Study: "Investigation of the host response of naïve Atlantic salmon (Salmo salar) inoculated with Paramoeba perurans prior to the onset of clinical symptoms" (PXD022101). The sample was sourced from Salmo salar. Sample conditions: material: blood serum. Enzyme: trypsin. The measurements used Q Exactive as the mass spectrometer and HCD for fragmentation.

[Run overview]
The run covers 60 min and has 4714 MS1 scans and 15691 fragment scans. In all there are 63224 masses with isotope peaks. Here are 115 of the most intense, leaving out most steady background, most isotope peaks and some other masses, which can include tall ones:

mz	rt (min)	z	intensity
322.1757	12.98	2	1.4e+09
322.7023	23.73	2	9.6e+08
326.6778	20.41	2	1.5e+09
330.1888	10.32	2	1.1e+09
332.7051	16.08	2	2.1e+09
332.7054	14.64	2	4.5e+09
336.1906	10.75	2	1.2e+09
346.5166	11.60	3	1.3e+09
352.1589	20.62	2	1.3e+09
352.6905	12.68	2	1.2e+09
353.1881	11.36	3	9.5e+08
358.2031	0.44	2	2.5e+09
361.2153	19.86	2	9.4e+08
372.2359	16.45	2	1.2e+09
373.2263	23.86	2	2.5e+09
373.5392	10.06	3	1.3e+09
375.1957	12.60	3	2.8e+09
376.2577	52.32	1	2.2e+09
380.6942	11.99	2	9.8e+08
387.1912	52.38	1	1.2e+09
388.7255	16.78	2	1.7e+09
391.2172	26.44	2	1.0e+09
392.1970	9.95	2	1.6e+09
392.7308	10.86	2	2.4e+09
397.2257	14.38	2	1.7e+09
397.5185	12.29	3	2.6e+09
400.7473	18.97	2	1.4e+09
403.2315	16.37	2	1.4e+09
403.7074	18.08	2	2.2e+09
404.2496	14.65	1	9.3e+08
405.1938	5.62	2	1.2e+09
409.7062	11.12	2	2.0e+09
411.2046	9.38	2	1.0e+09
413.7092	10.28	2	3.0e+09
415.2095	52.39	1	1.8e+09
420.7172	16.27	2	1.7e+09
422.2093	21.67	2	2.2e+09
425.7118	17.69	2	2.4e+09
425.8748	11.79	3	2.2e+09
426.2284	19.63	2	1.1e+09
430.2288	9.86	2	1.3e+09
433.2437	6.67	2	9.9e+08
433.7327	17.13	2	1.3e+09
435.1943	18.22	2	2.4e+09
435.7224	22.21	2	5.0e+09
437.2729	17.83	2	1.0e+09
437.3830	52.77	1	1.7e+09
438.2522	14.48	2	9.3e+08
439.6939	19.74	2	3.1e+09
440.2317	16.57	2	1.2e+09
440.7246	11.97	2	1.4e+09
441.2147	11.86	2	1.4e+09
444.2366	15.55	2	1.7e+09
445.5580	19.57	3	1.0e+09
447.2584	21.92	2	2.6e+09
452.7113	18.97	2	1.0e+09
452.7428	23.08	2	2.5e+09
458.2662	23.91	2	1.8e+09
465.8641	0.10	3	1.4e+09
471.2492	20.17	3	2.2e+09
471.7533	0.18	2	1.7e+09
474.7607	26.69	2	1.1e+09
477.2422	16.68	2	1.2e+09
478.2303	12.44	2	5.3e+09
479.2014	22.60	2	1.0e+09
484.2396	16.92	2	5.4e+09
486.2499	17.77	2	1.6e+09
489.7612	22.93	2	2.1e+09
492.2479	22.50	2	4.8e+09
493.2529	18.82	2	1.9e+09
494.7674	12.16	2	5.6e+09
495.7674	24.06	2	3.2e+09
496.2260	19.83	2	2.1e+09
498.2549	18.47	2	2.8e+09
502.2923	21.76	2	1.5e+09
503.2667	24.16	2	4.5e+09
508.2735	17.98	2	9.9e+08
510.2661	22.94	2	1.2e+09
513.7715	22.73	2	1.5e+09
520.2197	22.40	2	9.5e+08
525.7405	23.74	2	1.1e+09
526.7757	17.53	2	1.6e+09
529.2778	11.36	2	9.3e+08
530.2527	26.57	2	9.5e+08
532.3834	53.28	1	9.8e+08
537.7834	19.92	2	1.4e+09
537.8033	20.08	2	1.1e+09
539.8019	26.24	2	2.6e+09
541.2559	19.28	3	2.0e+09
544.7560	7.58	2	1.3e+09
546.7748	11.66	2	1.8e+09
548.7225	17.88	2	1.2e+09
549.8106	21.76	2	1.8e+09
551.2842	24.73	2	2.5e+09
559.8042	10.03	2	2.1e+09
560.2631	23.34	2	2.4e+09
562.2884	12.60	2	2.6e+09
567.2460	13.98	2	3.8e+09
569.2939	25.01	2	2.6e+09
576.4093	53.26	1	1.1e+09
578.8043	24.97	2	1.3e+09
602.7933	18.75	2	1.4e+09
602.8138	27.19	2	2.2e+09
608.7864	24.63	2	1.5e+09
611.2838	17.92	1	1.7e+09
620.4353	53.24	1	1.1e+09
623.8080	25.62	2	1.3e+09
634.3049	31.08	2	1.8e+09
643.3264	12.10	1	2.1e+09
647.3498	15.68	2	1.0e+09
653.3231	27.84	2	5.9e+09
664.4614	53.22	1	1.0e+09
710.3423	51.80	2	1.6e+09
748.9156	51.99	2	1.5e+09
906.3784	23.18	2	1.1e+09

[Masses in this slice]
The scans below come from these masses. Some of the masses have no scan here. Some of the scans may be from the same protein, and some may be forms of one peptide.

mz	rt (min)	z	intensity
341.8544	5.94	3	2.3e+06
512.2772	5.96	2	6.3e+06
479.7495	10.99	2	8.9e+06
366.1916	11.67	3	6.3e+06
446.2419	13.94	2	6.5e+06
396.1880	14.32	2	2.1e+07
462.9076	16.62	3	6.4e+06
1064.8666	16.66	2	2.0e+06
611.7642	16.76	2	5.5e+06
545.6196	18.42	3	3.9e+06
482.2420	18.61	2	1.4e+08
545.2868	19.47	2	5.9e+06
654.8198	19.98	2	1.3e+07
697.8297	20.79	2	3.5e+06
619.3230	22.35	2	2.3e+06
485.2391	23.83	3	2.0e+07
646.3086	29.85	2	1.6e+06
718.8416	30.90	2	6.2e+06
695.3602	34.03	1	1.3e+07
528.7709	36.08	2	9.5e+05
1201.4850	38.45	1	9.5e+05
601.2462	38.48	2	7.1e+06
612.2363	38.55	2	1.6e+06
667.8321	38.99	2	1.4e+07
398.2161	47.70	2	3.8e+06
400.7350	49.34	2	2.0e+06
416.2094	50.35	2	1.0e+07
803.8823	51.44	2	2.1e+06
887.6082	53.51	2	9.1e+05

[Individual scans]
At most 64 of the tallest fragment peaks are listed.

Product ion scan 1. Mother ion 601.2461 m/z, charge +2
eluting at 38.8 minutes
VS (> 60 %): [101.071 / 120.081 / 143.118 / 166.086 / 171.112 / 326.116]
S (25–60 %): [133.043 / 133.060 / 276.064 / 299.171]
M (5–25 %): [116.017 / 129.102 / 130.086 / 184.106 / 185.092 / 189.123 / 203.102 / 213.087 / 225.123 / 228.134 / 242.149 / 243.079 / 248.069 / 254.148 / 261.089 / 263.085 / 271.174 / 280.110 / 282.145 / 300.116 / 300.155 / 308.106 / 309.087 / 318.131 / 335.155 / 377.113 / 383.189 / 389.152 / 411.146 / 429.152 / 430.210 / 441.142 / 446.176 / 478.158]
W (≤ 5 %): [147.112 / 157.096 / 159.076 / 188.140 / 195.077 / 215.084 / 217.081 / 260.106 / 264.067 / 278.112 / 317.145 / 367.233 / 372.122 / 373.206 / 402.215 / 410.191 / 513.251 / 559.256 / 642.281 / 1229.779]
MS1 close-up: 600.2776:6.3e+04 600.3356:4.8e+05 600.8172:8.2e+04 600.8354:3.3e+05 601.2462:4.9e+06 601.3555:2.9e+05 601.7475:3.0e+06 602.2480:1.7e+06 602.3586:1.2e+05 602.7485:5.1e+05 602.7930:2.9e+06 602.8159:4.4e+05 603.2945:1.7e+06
Fragment assignments: 166.09: y1+; 326.12: y2+; 441.14: y3+; 171.11: b2+; 299.17: b3+; 430.21: b4+; 559.26: b5+; 308.11: y2-H2O+; 282.15: b3-NH3+; 143.12: a2+; 271.17: a3+; 402.22: a4+; 185.09: int(TT-H2O); 203.10: int(TT); 217.08: int(TD); 242.15: int(LQ); 243.08: int(ME-H2O); 248.07: int(DC[+57.0215]-CO); 260.11: int(QM); 261.09: int(ME); 276.06: int(DC[+57.0215]); 300.12: int(TTD-H2O); 318.13: int(TTD); 377.11: int(TDC[+57.0215]); 478.16: int(TTDC[+57.0215]); 101.07: immonium Q; 120.08: immonium F; 133.04: immonium C(cam)
ID: GLQMETTDC[+57.0215]F
Posterior probability: 99%
From: Complement component C8 beta chain (c8b, A0A1S3R506)

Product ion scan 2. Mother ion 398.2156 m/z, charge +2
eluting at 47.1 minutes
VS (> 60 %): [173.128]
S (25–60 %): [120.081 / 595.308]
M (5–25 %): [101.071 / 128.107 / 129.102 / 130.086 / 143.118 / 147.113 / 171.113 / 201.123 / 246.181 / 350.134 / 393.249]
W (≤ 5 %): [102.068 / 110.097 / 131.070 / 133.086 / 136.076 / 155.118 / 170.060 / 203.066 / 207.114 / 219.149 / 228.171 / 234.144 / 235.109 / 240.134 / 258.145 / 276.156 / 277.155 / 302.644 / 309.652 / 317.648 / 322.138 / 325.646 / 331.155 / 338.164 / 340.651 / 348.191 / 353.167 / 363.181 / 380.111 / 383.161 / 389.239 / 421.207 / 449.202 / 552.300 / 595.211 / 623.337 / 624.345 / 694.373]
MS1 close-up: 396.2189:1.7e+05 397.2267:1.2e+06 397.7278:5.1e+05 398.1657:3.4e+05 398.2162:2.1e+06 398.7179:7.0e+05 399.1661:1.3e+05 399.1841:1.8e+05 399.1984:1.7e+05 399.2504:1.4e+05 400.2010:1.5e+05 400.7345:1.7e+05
Fragment assignments: nothing assigned
ID: no reliable match

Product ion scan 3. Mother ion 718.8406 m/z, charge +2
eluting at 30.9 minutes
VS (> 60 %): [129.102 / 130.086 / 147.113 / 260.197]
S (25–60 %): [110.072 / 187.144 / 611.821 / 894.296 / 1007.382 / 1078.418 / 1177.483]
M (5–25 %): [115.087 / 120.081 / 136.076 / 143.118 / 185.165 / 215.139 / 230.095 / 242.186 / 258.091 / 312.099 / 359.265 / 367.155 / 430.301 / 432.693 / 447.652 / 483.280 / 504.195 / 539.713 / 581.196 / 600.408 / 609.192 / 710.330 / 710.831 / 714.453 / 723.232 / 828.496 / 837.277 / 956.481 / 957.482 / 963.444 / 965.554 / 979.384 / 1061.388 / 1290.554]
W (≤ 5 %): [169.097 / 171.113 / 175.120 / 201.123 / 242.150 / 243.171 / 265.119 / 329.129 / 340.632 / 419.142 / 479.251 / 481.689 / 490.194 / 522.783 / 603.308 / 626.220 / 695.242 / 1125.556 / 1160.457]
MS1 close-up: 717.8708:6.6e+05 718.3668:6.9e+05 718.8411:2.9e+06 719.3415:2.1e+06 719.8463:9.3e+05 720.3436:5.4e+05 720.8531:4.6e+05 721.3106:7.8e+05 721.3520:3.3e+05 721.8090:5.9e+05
Fragment assignments: 147.11: y1+; 260.20: y2+; 359.27: y3+; 430.30: y4+; 600.41: y6+; 714.45: y7+; 828.50: y8+; 965.55: y9+; 483.28: y9++; 611.82: y11++; 312.10: b3+; 609.19: b5+; 723.23: b6+; 837.28: b7+; 419.14: b7++; 894.30: b8+; 447.65: b8++; 1007.38: b9+; 504.20: b9++; 1078.42: b10+; 539.71: b10++; 1177.48: b11+; 129.10: y1-H2O+; 130.09: y1-NH3+; 242.19: y2-H2O+; 243.17: y2-NH3+; 603.31: y11-NH3++; 1061.39: b10-NH3+; 1160.46: b11-NH3+; 581.20: a5+; 695.24: a6+; 979.38: a9+; 710.33: p-NH3++; 143.12: int(GL-CO); 169.10: int(AP); 171.11: int(GL); 230.10: int(PC[+57.0215]-CO); 242.15: int(GLA); 258.09: int(PC[+57.0215]); 329.13: int(APC[+57.0215]); 110.07: immonium H; 710.83: p-NH3++ isotope
ID: C[+39.9949]APC[+57.0215]HNNGLAVLK
Posterior probability: 75%
From: Complement component C8 beta chain (c8b, A0A1S3R506), if the peptide is right

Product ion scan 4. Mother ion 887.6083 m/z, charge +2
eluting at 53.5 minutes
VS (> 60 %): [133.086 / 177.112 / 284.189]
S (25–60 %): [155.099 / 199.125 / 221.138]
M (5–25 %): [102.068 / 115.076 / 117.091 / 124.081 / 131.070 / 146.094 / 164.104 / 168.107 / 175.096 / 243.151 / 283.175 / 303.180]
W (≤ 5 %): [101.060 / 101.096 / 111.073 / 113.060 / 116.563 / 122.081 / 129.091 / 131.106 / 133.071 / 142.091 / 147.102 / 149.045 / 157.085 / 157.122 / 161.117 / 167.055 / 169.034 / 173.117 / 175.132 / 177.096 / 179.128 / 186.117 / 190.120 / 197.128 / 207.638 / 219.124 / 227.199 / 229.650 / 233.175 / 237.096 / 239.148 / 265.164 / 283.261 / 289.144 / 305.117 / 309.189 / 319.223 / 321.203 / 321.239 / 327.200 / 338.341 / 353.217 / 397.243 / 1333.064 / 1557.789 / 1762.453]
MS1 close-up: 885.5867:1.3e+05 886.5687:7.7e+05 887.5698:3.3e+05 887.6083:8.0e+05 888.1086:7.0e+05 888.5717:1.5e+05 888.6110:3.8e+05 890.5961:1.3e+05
Fragment assignments: nothing assigned
ID: unknown

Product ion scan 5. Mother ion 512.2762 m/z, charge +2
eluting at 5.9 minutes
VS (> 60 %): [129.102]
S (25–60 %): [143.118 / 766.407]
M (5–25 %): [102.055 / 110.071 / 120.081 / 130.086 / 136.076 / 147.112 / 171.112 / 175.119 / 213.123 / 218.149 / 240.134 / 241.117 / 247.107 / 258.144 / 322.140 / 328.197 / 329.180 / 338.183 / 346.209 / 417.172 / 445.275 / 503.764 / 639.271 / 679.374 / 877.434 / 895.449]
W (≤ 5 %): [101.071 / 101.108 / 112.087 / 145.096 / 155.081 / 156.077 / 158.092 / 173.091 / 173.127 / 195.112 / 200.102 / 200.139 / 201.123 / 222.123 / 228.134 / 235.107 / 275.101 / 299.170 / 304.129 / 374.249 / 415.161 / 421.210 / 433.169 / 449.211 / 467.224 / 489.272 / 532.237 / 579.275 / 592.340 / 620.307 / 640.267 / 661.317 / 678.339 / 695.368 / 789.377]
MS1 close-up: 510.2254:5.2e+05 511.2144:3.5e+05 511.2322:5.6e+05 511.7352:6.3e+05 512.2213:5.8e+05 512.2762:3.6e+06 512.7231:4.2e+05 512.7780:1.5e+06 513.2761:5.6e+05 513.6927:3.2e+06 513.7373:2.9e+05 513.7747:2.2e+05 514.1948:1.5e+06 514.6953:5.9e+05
Fragment assignments: 147.11: y1+; 218.15: y2+; 346.21: y3+; 445.28: y4+; 592.34: y5+; 679.37: y6+; 766.41: y7+; 895.45: y8+; 258.14: b2+; 579.28: b5+; 678.34: b6+; 877.43: b8+; 129.10: y1-H2O+; 130.09: y1-NH3+; 200.14: y2-H2O+; 201.12: y2-NH3+; 328.20: y3-H2O+; 329.18: y3-NH3+; 240.13: b2-H2O+; 241.12: b2-NH3+; 661.32: b6-NH3+; 789.38: b7-NH3+; 101.11: a1+; 503.76: p-NH3++; 299.17: int(VQA); 304.13: int(SSF-H2O); 322.14: int(SSF); 421.21: int(SSFV); 101.07: immonium Q; 102.06: immonium E; 120.08: immonium F
ID: KESSFVQAK
Posterior probability: 99%
From: Complement component C8 beta chain (c8b, A0A1S3R506)

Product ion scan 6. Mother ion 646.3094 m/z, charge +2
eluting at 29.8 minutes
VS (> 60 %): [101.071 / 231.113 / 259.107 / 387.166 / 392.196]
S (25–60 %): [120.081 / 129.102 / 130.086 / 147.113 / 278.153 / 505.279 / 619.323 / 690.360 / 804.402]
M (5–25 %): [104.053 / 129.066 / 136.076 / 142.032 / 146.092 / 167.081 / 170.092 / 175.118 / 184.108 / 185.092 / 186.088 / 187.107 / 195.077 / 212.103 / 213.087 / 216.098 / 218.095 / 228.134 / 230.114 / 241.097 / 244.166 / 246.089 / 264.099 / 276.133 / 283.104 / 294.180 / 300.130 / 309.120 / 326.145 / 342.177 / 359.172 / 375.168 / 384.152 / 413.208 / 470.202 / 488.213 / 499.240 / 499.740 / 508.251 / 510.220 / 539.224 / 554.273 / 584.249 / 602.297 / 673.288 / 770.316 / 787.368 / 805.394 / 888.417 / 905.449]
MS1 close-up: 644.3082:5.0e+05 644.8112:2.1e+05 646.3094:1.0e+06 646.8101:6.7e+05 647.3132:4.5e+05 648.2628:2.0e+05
Fragment assignments: 147.11: y1+; 278.15: y2+; 392.20: y3+; 505.28: y4+; 619.32: y5+; 690.36: y6+; 804.40: y7+; 905.45: y8+; 259.11: b2+; 387.17: b3+; 488.21: b4+; 673.29: b6+; 129.10: y1-H2O+; 130.09: y1-NH3+; 375.17: y3-NH3+; 602.30: y5-NH3+; 787.37: y7-NH3+; 888.42: y8-NH3+; 508.25: y9-H2O++; 241.10: b2-H2O+; 470.20: b4-H2O+; 584.25: b5-H2O+; 770.32: b7-NH3+; 231.11: a2+; 359.17: a3+; 186.09: int(NA); 212.10: int(QT-H2O); 216.10: int(TN); 218.10: int(NM-CO); 228.13: int(NI); 230.11: int(QT); 246.09: int(NM); 276.13: int(FQ); 300.13: int(NAN); 342.18: int(NIN); 101.07: immonium Q; 104.05: immonium M; 120.08: immonium F
ID: [-17.0265]-QFQTNANINMK
Posterior probability: 99%
From: CD59 glycoprotein (ly97.3, A0A1S3QTX5)

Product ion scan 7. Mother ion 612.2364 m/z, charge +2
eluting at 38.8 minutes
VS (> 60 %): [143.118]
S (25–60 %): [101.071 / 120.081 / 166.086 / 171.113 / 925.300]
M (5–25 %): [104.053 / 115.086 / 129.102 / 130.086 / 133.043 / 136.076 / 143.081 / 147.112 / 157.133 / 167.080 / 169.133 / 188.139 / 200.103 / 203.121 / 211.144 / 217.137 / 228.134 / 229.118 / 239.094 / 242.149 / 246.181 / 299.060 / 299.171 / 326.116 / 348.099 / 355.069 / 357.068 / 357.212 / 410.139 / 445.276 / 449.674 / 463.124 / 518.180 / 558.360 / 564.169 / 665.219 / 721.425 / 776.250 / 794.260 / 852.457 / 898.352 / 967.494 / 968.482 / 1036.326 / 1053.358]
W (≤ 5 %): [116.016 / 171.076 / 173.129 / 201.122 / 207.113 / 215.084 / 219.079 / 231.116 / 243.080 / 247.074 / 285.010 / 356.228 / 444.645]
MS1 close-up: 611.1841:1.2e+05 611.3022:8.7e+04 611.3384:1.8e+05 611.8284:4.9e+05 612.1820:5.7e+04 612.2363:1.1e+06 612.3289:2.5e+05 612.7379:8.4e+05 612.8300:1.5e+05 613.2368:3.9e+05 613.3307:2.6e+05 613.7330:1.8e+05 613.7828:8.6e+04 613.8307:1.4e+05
Relative to scan 1, this peptide measures about 21.98 Da heavier. The peaks in common include that scan's b2+, b3+, y1+ and y2+. Shifted by that mass: scan 1's y3+ to 463.12.
Fragment assignments: 166.09: y1+; 326.12: y2+; 463.12: y3+; 564.17: y4+; 665.22: y5+; 794.26: y6+; 925.30: y7+; 1053.36: y8+; 171.11: b2+; 299.17: b3+; 898.35: b8+; 776.25: y6-H2O+; 1036.33: y8-NH3+; 143.12: a2+; 242.15: int(LQ); 101.07: immonium Q; 104.05: immonium M; 120.08: immonium F; 133.04: immonium C(cam)
ID: GLQMETTDC[+57.0215]F with a sodium ion in place of a proton (+21.982 Da); the site is not settled
Posterior probability: 90%
From: Complement component C8 beta chain (c8b, A0A1S3R506)

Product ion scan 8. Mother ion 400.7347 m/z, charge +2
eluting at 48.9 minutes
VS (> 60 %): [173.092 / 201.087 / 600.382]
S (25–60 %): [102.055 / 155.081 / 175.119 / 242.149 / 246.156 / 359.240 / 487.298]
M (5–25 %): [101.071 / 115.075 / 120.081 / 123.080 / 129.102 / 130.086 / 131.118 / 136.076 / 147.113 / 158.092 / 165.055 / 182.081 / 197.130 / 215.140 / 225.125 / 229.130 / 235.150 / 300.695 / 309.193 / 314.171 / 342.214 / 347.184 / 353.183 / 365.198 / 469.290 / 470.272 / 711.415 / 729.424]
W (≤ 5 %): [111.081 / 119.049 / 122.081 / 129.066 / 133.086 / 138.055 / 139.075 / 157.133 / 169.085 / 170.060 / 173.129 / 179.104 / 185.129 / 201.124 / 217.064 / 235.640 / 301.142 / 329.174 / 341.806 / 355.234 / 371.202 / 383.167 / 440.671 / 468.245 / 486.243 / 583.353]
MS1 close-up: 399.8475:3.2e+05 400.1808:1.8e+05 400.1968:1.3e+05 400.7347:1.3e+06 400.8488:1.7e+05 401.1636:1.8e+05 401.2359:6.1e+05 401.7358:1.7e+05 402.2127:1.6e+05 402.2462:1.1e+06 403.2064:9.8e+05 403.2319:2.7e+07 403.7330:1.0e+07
Fragment assignments: 175.12: y1+; 246.16: y2+; 359.24: y3+; 487.30: y4+; 600.38: y5+; 300.70: y5++; 729.42: y6+; 201.09: b2+; 314.17: b3+; 158.09: y1-NH3+; 229.13: y2-NH3+; 342.21: y3-NH3+; 469.29: y4-H2O+; 470.27: y4-NH3+; 235.64: y4-NH3++; 583.35: y5-NH3+; 711.42: y6-H2O+; 173.09: a2+; 157.13: int(LA-CO); 185.13: int(LA); 242.15: int(LQ); 355.23: int(LQL); 101.07: immonium Q; 102.06: immonium E
ID: AELQLAR
Posterior probability: 99%
From: Complement component C8 beta chain (c8b, A0A1S3R506)

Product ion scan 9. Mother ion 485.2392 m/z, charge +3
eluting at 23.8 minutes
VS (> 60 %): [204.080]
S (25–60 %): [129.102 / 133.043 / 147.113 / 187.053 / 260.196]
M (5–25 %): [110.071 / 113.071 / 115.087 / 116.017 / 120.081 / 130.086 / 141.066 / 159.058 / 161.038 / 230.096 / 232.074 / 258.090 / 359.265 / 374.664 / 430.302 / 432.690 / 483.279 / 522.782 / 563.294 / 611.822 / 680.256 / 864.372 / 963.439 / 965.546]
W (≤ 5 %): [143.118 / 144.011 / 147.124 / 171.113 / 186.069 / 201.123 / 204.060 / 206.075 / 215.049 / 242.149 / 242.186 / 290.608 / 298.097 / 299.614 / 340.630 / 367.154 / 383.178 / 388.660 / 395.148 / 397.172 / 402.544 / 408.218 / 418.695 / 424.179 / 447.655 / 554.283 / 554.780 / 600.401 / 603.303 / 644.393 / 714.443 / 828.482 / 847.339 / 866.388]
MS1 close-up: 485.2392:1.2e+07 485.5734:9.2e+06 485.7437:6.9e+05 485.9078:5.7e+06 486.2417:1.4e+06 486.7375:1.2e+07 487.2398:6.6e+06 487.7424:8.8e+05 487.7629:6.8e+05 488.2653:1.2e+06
Fragment assignments: 147.11: y1+; 260.20: y2+; 359.27: y3+; 430.30: y4+; 600.40: y6+; 714.44: y7+; 828.48: y8+; 965.55: y9+; 483.28: y9++; 563.29: y10++; 611.82: y11++; 408.22: y11+++; 232.07: b2+; 129.10: y1-H2O+; 130.09: y1-NH3+; 242.19: y2-H2O+; 554.78: y10-NH3++; 603.30: y11-NH3++; 447.66: b8-NH3++; 133.04: a1+; 204.08: a2+; 143.12: int(GL-CO); 171.11: int(GL); 230.10: int(PC[+57.0215]-CO); 242.15: int(GLA); 258.09: int(PC[+57.0215]); 298.10: int(C[+57.0215]H); 395.15: int(PC[+57.0215]H); 680.26: int(PC[+57.0215]HNNG); 110.07: immonium H
ID: C[+57.0215]APC[+57.0215]HNNGLAVLK
Posterior probability: 99%
From: Complement component C8 beta chain (c8b, A0A1S3R506)

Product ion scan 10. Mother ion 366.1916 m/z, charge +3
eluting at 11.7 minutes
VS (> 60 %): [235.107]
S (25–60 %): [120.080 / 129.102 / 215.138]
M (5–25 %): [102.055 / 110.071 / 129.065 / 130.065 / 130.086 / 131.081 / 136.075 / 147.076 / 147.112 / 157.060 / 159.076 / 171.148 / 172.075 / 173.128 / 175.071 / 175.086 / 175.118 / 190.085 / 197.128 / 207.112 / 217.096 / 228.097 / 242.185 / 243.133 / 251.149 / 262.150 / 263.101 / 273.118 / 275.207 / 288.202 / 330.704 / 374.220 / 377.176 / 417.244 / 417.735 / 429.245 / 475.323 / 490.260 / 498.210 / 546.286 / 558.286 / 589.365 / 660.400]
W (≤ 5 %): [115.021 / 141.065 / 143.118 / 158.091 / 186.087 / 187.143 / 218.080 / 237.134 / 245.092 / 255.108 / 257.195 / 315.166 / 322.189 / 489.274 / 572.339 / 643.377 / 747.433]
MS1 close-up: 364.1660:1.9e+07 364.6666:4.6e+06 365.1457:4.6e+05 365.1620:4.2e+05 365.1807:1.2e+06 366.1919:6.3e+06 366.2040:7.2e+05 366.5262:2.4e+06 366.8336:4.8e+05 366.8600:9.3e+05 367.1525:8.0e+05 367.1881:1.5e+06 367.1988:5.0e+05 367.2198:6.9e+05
Fragment assignments: 147.11: y1+; 275.21: y2+; 475.32: y4+; 589.37: y5+; 660.40: y6+; 330.70: y6++; 747.43: y7+; 374.22: y7++; 417.74: y8++; 263.10: b2+; 129.10: y1-H2O+; 130.09: y1-NH3+; 257.20: y2-H2O+; 572.34: y5-NH3+; 643.38: y6-NH3+; 322.19: y6-NH3++; 245.09: b2-H2O+; 235.11: a2+; 255.11: int(SAN-H2O); 273.12: int(SAN); 315.17: int(NSL); 120.08: immonium F
ID: DFSSANSLKK
Posterior probability: 99%
From: Complement component C8 beta chain (c8b, A0A1S3R506)

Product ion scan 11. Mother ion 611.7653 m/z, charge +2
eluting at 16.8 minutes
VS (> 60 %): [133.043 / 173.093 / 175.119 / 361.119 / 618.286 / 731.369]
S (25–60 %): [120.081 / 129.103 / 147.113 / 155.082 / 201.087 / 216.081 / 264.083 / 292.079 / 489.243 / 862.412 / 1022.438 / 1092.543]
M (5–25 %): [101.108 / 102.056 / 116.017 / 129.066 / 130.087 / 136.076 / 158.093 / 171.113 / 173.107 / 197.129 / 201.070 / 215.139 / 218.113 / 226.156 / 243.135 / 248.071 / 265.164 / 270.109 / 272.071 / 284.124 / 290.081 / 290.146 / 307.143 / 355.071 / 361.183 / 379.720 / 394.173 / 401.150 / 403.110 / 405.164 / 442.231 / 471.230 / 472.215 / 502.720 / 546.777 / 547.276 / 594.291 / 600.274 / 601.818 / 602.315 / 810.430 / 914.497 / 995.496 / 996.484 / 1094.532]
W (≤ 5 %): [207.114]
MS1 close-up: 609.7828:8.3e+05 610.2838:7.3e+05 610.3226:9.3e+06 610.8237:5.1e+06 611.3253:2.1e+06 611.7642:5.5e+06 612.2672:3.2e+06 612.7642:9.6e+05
Fragment assignments: 175.12: y1+; 290.15: y2+; 361.18: y3+; 489.24: y4+; 618.29: y5+; 731.37: y6+; 862.41: y7+; 1022.44: y8+; 201.09: b2+; 361.12: b3+; 158.09: y1-NH3+; 471.23: y4-H2O+; 472.22: y4-NH3+; 600.27: y5-H2O+; 502.72: y8-H2O++; 173.09: a2+; 215.14: int(LE-CO); 243.14: int(LE); 264.08: int(C[+57.0215]M-CO); 272.07: int(EC[+57.0215]-H2O); 290.08: int(EC[+57.0215]); 292.08: int(C[+57.0215]M); 405.16: int(C[+57.0215]ML); 442.23: int(LEQA); 102.06: immonium E; 133.04: immonium C(cam)
ID: AEC[+57.0215]MLEQADR
Posterior probability: 99%
From: Plastin-2 (LOC106586483, A0A1S3PNW8)

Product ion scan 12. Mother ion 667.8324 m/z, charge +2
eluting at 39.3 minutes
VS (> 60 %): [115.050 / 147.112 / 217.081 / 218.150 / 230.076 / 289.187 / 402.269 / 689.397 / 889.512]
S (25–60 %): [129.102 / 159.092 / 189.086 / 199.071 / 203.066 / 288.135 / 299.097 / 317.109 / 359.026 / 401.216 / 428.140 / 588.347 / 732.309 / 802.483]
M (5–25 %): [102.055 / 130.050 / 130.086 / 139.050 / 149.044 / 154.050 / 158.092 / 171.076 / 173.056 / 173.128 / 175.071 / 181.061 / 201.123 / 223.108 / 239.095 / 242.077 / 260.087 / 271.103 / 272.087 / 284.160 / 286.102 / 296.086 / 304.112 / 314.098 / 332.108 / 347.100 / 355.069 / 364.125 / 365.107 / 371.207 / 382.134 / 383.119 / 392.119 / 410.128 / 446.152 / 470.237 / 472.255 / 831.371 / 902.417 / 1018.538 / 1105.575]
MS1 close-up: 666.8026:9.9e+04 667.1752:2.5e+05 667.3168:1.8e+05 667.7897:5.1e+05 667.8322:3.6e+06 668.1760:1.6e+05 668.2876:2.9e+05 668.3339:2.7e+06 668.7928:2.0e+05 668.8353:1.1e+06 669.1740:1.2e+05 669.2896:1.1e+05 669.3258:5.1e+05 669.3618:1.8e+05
Fragment assignments: 147.11: y1+; 218.15: y2+; 289.19: y3+; 402.27: y4+; 588.35: y5+; 689.40: y6+; 802.48: y7+; 889.51: y8+; 115.05: b2+; 230.08: b3+; 317.11: b4+; 446.15: b5+; 129.10: y1-H2O+; 130.09: y1-NH3+; 201.12: y2-NH3+; 299.10: b4-H2O+; 428.14: b5-H2O+; 173.06: int(GD); 175.07: int(DS-CO); 189.09: int(SE-CO); 199.07: int(SE-H2O); 203.07: int(DS); 217.08: int(SE); 242.08: int(GDS-H2O); 260.09: int(GDS); 286.10: int(SES-H2O); 288.14: int(TW); 304.11: int(SES); 314.10: int(DSE-H2O); 332.11: int(DSE); 371.21: int(WLA); 401.22: int(ITW); 472.26: int(TWLA); 102.06: immonium E; 159.09: immonium W
ID: GGDSESITWLAAK
Posterior probability: 99%
From: Complement component C8 beta chain (c8b, A0A1S3R506)

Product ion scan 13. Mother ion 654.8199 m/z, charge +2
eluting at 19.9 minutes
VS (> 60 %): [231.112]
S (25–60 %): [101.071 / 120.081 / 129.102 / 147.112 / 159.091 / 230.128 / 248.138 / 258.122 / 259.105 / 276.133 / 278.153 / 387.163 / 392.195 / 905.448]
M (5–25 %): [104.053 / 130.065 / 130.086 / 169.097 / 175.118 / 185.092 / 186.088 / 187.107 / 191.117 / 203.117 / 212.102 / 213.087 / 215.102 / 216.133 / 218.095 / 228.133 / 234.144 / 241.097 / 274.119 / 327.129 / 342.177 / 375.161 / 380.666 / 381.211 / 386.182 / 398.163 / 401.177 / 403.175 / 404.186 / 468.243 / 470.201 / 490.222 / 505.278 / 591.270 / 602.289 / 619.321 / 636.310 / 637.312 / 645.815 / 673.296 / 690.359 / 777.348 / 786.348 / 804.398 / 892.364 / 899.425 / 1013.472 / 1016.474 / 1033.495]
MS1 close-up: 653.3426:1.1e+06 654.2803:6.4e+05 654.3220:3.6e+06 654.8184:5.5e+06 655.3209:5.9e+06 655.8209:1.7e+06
Relative to scan 6, the neutral mass is about 17.02 Da heavier. Shared peaks include that scan's y1+, y2+, y3+, y4+, y5+, y6+, y7+ and y8+. Moved by the same mass: that scan's b2+ to 276.13.
Fragment assignments: 147.11: y1+; 278.15: y2+; 392.20: y3+; 505.28: y4+; 619.32: y5+; 690.36: y6+; 804.40: y7+; 905.45: y8+; 276.13: b2+; 129.10: y1-H2O+; 130.09: y1-NH3+; 602.29: y5-NH3+; 1016.47: y9-NH3+; 258.12: b2-H2O+; 259.11: b2-NH3+; 386.18: b3-H2O+; 387.16: b3-NH3+; 673.30: b6-NH3+; 786.35: b7-H2O+; 899.43: b8-H2O+; 1013.47: b9-H2O+; 101.07: a1+; 248.14: a2+; 645.82: p-H2O++; 186.09: int(NA); 228.13: int(NI); 342.18: int(NIN); 401.18: int(TNAN); 104.05: immonium M; 120.08: immonium F
ID: QFQTNANINMK
Posterior probability: 99%
From: CD59 glycoprotein (ly97.3, A0A1S3QTX5)

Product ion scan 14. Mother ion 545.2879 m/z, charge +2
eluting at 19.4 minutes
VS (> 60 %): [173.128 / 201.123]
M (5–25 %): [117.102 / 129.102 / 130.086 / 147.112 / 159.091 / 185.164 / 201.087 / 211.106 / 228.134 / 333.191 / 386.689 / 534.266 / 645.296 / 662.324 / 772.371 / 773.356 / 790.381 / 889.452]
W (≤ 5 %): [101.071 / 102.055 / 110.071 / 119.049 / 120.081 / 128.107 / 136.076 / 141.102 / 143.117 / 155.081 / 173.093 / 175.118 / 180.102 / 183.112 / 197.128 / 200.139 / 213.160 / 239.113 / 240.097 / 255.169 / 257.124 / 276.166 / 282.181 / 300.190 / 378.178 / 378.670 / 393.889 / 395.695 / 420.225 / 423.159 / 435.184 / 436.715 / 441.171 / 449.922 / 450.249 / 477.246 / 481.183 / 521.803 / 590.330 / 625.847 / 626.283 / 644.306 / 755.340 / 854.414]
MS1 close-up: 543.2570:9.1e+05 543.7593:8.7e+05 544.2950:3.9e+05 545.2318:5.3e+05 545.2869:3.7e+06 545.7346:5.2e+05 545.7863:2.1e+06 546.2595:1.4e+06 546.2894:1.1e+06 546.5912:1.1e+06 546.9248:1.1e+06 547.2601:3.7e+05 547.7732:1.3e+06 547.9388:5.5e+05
Fragment assignments: 147.11: y1+; 333.19: y2+; 420.23: y3+; 477.25: y4+; 534.27: y5+; 662.32: y6+; 790.38: y7+; 395.70: y7++; 889.45: y8+; 201.12: b2+; 300.19: b3+; 129.10: y1-H2O+; 130.09: y1-NH3+; 645.30: y6-NH3+; 772.37: y7-H2O+; 773.36: y7-NH3+; 386.69: y7-H2O++; 436.72: y8-NH3++; 183.11: b2-H2O+; 282.18: b3-H2O+; 173.13: a2+; 185.16: int(LV-CO); 200.14: int(VQ-CO); 213.16: int(LV); 228.13: int(VQ); 257.12: int(QQ); 101.07: immonium Q; 159.09: immonium W
ID: SLVQQGGSWK
Posterior probability: 99%
From: Cation-independent mannose-6-phosphate receptor isoform X1 (LOC106571395, A0A1S3M9P5)

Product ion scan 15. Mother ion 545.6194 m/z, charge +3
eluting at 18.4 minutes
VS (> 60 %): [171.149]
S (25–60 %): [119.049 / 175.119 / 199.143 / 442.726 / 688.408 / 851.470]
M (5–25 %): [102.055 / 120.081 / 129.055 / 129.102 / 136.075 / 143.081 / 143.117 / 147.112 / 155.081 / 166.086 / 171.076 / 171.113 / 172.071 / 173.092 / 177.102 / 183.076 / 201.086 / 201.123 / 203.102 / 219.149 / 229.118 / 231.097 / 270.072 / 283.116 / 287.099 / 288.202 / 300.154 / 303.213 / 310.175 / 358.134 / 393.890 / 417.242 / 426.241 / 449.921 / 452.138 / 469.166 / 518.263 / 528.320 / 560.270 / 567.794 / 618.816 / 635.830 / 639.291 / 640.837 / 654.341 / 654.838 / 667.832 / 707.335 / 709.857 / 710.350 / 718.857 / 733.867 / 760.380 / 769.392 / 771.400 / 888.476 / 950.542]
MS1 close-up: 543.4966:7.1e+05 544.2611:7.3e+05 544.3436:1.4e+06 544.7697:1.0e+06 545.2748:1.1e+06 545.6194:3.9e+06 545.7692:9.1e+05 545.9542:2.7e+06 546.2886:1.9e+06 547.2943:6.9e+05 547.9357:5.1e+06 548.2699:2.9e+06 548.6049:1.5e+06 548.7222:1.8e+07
Fragment assignments: 175.12: y1+; 303.21: y2+; 688.41: y6+; 851.47: y7+; 426.24: y7++; 950.54: y8+; 618.82: y11++; 654.34: y12++; 718.86: y13++; 199.14: b2+; 709.86: y13-H2O++; 710.35: y13-NH3++; 310.18: b3-H2O+; 171.15: a2+; 287.10: int(GND); 300.15: int(VEA); 358.13: int(AGND); 102.06: immonium E; 136.08: immonium Y; 654.84: y12++ isotope
ID: VVEAGNDVYGNTIKR
Posterior probability: 99%
From: Metalloproteinase inhibitor 2 (TIMP2, B5X8G7)

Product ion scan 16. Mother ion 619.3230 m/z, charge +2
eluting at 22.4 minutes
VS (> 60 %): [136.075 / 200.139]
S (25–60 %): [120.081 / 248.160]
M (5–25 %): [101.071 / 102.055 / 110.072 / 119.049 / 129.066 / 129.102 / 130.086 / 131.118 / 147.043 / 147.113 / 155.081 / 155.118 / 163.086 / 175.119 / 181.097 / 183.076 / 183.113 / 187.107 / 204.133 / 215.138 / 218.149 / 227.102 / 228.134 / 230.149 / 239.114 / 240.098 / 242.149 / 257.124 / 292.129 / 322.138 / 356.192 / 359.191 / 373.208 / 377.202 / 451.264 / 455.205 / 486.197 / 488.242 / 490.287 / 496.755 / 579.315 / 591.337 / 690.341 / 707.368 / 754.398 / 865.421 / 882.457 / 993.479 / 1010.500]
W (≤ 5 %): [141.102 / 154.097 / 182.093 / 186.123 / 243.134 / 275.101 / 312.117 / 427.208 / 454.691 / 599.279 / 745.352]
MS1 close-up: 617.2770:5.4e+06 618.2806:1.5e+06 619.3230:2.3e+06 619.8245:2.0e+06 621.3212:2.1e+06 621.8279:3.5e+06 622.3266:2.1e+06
Fragment assignments: 147.11: y1+; 248.16: y2+; 377.20: y3+; 490.29: y4+; 591.34: y5+; 754.40: y6+; 882.46: y7+; 228.13: b2+; 356.19: b3+; 129.10: y1-H2O+; 130.09: y1-NH3+; 230.15: y2-H2O+; 359.19: y3-H2O+; 865.42: y7-NH3+; 993.48: y8-NH3+; 496.76: y8-H2O++; 200.14: a2+; 215.14: int(TL); 242.15: int(LQ); 243.13: int(LE); 257.12: int(QQ); 292.13: int(QY); 101.07: immonium Q; 102.06: immonium E; 136.08: immonium Y
ID: NLQQYTLETK
Posterior probability: 99%
From: Complement component C8 beta chain (c8b, A0A1S3R506)

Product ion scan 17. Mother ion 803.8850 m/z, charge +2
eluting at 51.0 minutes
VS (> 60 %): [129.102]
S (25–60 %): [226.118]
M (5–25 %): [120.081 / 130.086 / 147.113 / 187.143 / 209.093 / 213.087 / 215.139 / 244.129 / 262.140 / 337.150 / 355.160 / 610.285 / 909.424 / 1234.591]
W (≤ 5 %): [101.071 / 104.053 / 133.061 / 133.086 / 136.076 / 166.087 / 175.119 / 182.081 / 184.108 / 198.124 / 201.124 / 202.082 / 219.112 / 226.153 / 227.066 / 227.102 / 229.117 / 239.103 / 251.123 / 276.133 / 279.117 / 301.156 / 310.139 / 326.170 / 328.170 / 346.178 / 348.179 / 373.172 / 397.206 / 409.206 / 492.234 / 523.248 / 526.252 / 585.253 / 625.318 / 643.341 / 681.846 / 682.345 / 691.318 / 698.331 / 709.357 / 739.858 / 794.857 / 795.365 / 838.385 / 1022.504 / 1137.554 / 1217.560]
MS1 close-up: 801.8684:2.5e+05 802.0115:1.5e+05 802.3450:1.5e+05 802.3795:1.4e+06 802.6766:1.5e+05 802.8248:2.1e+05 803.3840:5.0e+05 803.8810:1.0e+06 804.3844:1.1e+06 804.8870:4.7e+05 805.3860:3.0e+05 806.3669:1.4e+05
Fragment assignments: 147.11: y1+; 262.14: y2+; 409.21: y3+; 523.25: y4+; 610.29: y5+; 709.36: y6+; 838.39: y7+; 909.42: y8+; 1022.50: y9+; 1137.55: y10+; 1234.59: y11+; 681.85: y12++; 373.17: b3+; 585.25: b5+; 698.33: b6+; 129.10: y1-H2O+; 130.09: y1-NH3+; 244.13: y2-H2O+; 1217.56: y11-NH3+; 227.07: b2-H2O+; 355.16: b3-H2O+; 795.37: p-NH3++; 326.17: int(PDL); 397.21: int(PDLA); 526.25: int(PDLAE); 625.32: int(PDLAEV); 120.08: immonium F; 682.35: y12++ isotope
ID: [+42.0106]-SDKPDLAEVSNFDK
Posterior probability: 99%
From: Thymosin beta (TYB12, B9EPL4)

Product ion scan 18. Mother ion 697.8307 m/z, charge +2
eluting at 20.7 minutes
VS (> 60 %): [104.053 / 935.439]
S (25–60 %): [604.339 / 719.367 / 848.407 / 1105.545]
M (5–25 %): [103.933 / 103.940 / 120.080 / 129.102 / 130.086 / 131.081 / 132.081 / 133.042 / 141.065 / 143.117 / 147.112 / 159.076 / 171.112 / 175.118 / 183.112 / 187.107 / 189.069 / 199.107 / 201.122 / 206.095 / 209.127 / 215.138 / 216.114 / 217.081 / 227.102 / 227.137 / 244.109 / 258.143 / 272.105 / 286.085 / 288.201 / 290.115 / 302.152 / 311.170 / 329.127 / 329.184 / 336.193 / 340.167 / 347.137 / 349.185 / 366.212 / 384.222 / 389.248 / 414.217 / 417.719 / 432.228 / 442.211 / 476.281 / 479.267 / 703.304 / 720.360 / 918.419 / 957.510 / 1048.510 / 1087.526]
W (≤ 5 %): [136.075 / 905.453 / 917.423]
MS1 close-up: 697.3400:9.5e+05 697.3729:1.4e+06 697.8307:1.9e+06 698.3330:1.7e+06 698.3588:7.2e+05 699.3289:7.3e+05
Fragment assignments: 175.12: y1+; 288.20: y2+; 389.25: y3+; 476.28: y4+; 604.34: y5+; 719.37: y6+; 848.41: y7+; 935.44: y8+; 1105.55: y10+; 159.08: b2+; 290.12: b3+; 347.14: b4+; 917.42: y8-H2O+; 918.42: y8-NH3+; 1087.53: y10-H2O+; 141.07: b2-H2O+; 272.11: b3-H2O+; 329.13: b4-H2O+; 442.21: b5-H2O+; 131.08: a2+; 143.12: int(GL-CO); 171.11: int(GL); 183.11: int(LS-H2O); 189.07: int(MG); 201.12: int(LS); 215.14: int(TI); 217.08: int(SE); 258.14: int(GLS); 302.15: int(MGL); 104.05: immonium M
ID: GTMGLSEDQSTIR
Posterior probability: 99%
From: Protein HEG isoform X1 (LOC106582283, A0A1S3NZ72)

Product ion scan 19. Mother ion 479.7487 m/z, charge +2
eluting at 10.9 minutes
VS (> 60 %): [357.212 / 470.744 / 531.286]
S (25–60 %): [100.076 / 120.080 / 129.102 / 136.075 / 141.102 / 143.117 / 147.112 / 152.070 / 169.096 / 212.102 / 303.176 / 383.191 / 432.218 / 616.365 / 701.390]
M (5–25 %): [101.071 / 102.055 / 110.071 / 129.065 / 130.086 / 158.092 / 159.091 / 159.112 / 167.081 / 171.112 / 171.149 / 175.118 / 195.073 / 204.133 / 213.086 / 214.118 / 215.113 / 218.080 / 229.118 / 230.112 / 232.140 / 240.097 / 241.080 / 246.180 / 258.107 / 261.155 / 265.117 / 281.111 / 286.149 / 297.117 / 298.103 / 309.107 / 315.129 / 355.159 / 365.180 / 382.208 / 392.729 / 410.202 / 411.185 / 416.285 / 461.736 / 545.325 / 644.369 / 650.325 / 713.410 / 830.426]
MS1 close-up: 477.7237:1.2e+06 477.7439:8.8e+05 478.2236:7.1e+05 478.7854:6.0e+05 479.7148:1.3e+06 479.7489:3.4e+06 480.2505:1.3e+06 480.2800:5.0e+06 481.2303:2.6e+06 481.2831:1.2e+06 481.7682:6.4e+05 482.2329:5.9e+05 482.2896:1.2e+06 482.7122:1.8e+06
Fragment assignments: 175.12: y1+; 232.14: y2+; 303.18: y3+; 432.22: y4+; 531.29: y5+; 644.37: y6+; 701.39: y7+; 830.43: y8+; 258.11: b2+; 315.13: b3+; 158.09: y1-NH3+; 215.11: y2-NH3+; 286.15: y3-NH3+; 240.10: b2-H2O+; 241.08: b2-NH3+; 297.12: b3-H2O+; 298.10: b3-NH3+; 410.20: b4-H2O+; 411.19: b4-NH3+; 101.07: a1+; 230.11: a2+; 470.74: p-H2O++; 102.06: immonium E
ID: QEGIVEAGR
Posterior probability: 99%
From: GDH/6PGL endoplasmic bifunctional protein (LOC106582765, A0A1S3P282)

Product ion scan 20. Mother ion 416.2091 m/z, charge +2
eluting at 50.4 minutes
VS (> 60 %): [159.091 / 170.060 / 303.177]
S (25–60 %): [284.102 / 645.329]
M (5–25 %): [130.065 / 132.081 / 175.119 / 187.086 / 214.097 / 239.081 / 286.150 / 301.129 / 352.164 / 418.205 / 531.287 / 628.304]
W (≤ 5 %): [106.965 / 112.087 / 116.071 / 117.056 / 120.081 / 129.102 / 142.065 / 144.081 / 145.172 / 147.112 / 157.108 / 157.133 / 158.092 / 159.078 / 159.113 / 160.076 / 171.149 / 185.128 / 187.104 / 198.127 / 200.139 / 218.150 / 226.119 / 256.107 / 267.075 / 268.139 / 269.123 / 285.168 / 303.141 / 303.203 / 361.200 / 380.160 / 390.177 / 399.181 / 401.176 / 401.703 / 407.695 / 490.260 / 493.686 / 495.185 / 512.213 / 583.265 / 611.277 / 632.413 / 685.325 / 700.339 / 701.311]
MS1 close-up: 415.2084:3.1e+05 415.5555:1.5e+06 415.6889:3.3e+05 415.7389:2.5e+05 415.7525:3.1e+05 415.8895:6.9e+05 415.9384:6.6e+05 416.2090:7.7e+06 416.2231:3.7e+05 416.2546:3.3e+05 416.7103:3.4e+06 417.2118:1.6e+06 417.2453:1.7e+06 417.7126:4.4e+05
Fragment assignments: 147.11: y1+; 218.15: y2+; 531.29: y5+; 645.33: y7+; 301.13: b3+; 129.10: y1-H2O+; 200.14: y2-H2O+; 628.30: y7-NH3+; 407.70: p-NH3++; 159.09: immonium W
ID: WGGQQGAK
Posterior probability: 40%
Close rivals: GGANIGEGR picked at isotope +1 15%
More than one sequence is compatible with the scan.
From: Mesoderm induction early response protein 2 isoform X1 (LOC106613796, A0A1S3T5M4), if the peptide is right

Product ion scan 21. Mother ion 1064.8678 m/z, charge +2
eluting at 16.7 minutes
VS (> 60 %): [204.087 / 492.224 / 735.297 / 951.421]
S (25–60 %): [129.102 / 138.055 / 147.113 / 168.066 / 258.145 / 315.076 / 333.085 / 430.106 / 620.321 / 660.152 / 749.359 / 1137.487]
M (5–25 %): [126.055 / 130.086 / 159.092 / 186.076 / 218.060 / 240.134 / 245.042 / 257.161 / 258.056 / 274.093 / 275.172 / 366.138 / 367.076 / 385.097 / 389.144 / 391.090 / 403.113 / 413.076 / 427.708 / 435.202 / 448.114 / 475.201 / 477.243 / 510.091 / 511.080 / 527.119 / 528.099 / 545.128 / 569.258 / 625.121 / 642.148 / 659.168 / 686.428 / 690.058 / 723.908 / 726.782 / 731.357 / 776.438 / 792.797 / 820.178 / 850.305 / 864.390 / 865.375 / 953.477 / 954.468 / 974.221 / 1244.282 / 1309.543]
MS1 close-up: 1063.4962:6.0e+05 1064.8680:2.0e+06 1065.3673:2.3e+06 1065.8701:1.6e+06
Fragment assignments: 147.11: y1+; 275.17: y2+; 435.20: y3+; 492.22: y4+; 620.32: y5+; 749.36: y6+; 864.39: y7+; 951.42: y8+; 1137.49: y9+; 569.26: y9++; 1309.54: y11+; 735.30: y12++; 792.80: y13++; 850.31: y14++; 258.06: b2+; 315.08: b3+; 430.11: b4+; 545.13: b5+; 660.15: b6+; 820.18: b7+; 129.10: y1-H2O+; 130.09: y1-NH3+; 257.16: y2-H2O+; 258.15: y2-NH3+; 475.20: y4-NH3+; 731.36: y6-H2O+; 726.78: y12-NH3++; 413.08: b4-NH3+; 527.12: b5-H2O+; 528.10: b5-NH3+; 642.15: b6-H2O+; 974.22: b9-H2O+; 218.06: int(C[+57.0215]G); 333.09: int(DC[+57.0215]G); 385.10: int(N[-17.0265]GDD); 389.14: int(DWS); 391.09: int(DDC[+57.0215]); 403.11: int(GDDD); 448.11: int(DDC[+57.0215]G); 159.09: immonium W
ID: C[+57.0215]N[-17.0265]GDDDC[+57.0215]GDWSDEKGC[+57.0215]QK
Posterior probability: 75%
From: Complement component C8 beta chain (c8b, A0A1S3R506), if the peptide is right

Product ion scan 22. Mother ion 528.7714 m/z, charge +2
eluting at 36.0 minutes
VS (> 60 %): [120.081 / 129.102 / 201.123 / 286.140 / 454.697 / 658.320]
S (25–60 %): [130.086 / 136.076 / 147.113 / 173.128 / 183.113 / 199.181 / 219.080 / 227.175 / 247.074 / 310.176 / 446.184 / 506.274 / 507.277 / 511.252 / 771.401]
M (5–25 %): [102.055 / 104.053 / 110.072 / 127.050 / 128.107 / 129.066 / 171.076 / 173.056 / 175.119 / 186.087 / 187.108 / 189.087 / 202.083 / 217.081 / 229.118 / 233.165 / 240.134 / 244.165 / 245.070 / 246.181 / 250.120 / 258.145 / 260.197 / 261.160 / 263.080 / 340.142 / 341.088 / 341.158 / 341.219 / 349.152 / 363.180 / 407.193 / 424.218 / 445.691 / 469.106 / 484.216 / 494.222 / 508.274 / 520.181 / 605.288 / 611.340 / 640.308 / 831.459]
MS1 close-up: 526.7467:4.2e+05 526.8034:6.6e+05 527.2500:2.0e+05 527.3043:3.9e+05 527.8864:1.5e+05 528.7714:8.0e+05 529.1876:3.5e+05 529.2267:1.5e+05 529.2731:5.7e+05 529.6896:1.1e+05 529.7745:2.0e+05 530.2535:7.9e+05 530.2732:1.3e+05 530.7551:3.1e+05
Fragment assignments: 147.11: y1+; 310.18: y2+; 424.22: y3+; 511.25: y4+; 658.32: y5+; 771.40: y6+; 173.06: b2+; 286.14: b3+; 129.10: y1-H2O+; 130.09: y1-NH3+; 407.19: y3-NH3+; 494.22: y4-NH3+; 640.31: y5-H2O+; 258.15: a3+; 349.15: int(FSN); 120.08: immonium F; 136.08: immonium Y
ID: GDILFSNYK
Posterior probability: 99%
From: Collagen alpha-1(XVIII) chain isoform X1 (LOC106590282, A0A1S3Q9M7)

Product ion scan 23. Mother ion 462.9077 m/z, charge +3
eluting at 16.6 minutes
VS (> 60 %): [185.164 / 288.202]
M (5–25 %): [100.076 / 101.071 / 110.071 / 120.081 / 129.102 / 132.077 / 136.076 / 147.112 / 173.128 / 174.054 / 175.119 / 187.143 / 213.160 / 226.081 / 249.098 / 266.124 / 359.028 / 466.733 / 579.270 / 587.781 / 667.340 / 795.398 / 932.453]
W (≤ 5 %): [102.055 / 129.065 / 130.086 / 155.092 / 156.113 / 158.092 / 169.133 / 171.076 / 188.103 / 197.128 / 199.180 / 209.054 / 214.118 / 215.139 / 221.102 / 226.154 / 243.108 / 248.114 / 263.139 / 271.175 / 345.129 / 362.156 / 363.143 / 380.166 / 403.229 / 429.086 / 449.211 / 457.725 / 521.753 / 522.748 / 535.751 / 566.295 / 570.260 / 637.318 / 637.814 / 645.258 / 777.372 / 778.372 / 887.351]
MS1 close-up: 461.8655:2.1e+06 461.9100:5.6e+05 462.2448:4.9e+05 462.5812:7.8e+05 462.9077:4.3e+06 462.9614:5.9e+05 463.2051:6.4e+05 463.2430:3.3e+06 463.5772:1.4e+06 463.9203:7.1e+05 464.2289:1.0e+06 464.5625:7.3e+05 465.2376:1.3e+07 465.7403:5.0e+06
Fragment assignments: 175.12: y1+; 288.20: y2+; 403.23: y3+; 566.30: y4+; 667.34: y5+; 795.40: y6+; 932.45: y7+; 466.73: y7++; 587.78: y9++; 637.32: y10++; 213.16: b2+; 158.09: y1-NH3+; 271.18: y2-NH3+; 778.37: y6-NH3+; 457.73: y7-H2O++; 521.75: y8-H2O++; 579.27: y9-NH3++; 185.16: a2+; 214.12: int(VN); 243.11: int(NQ); 266.12: int(QH); 380.17: int(NQH); 101.07: immonium Q; 110.07: immonium H; 136.08: immonium Y; 637.81: y10++ isotope
ID: LVNQHQTYDLR
Posterior probability: 99%
From: Cation-independent mannose-6-phosphate receptor isoform X1 (LOC106571395, A0A1S3M9P5)

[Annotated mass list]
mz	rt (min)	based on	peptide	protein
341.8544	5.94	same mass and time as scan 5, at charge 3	KESSFVQAK	c8b
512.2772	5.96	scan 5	KESSFVQAK	c8b
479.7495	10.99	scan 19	QEGIVEAGR	GDH/6PGL endoplasmic bifunctional protein (A0A1S3P282)
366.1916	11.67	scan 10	DFSSANSLKK	c8b
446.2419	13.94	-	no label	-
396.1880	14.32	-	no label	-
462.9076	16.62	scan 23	LVNQHQTYDLR	Cation-independent mannose-6-phosphate receptor isoform X1 (A0A1S3M9P5)
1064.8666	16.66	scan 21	C[+57.0215]N[-17.0265]GDDDC[+57.0215]GDWSDEKGC[+57.0215]QK (uncertain)	c8b, if the peptide is right
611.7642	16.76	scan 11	AEC[+57.0215]MLEQADR	Plastin-2 (A0A1S3PNW8)
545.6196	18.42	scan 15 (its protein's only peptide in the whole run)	VVEAGNDVYGNTIKR	TIMP2 (rests on one peptide)
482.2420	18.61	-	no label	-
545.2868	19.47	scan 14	SLVQQGGSWK	Cation-independent mannose-6-phosphate receptor isoform X1 (A0A1S3M9P5)
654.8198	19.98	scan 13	QFQTNANINMK	ly97.3
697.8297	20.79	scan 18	GTMGLSEDQSTIR	Protein HEG isoform X1 (A0A1S3NZ72)
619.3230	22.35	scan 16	NLQQYTLETK	c8b
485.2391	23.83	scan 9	C[+57.0215]APC[+57.0215]HNNGLAVLK	c8b
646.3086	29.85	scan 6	[-17.0265]-QFQTNANINMK	ly97.3
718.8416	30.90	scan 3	C[+39.9949]APC[+57.0215]HNNGLAVLK (uncertain)	c8b, if the peptide is right
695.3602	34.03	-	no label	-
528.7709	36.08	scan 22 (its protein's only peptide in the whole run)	GDILFSNYK	Collagen alpha-1(XVIII) chain isoform X1 (A0A1S3Q9M7) (rests on one peptide)
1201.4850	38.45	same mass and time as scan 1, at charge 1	GLQMETTDC[+57.0215]F	c8b
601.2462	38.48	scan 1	GLQMETTDC[+57.0215]F	c8b
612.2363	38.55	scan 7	GLQMETTDC[+57.0215]F, carrying a sodium ion in place of a proton (+21.982 Da) at an undetermined site	c8b
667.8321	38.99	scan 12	GGDSESITWLAAK	c8b
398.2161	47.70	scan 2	no label	-
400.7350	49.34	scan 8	AELQLAR	c8b
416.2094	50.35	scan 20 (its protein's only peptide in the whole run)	WGGQQGAK (only a guess)	Mesoderm induction early response protein 2 isoform X1 (A0A1S3T5M4), if the peptide is right (rests on one peptide)
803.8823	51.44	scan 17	[+42.0106]-SDKPDLAEVSNFDK	TYB12
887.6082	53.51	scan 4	no label	-

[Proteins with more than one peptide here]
- Scans 1, 5, 7, 8, 9, 10, 12 and 16: 7 peptides of Complement component C8 beta chain (c8b, A0A1S3R506). These scans cover residues 866-875, 939-954, 1080-1092, 1129-1138, 1156-1168 and 1233-1242 of its 1242 residues. Scans 3 and 21 may belong here too.
- Scans 14 and 23: 2 peptides of Cation-independent mannose-6-phosphate receptor isoform X1 (LOC106571395, A0A1S3M9P5). These scans cover residues 1410-1419 and 2003-2013 of its 2509 residues.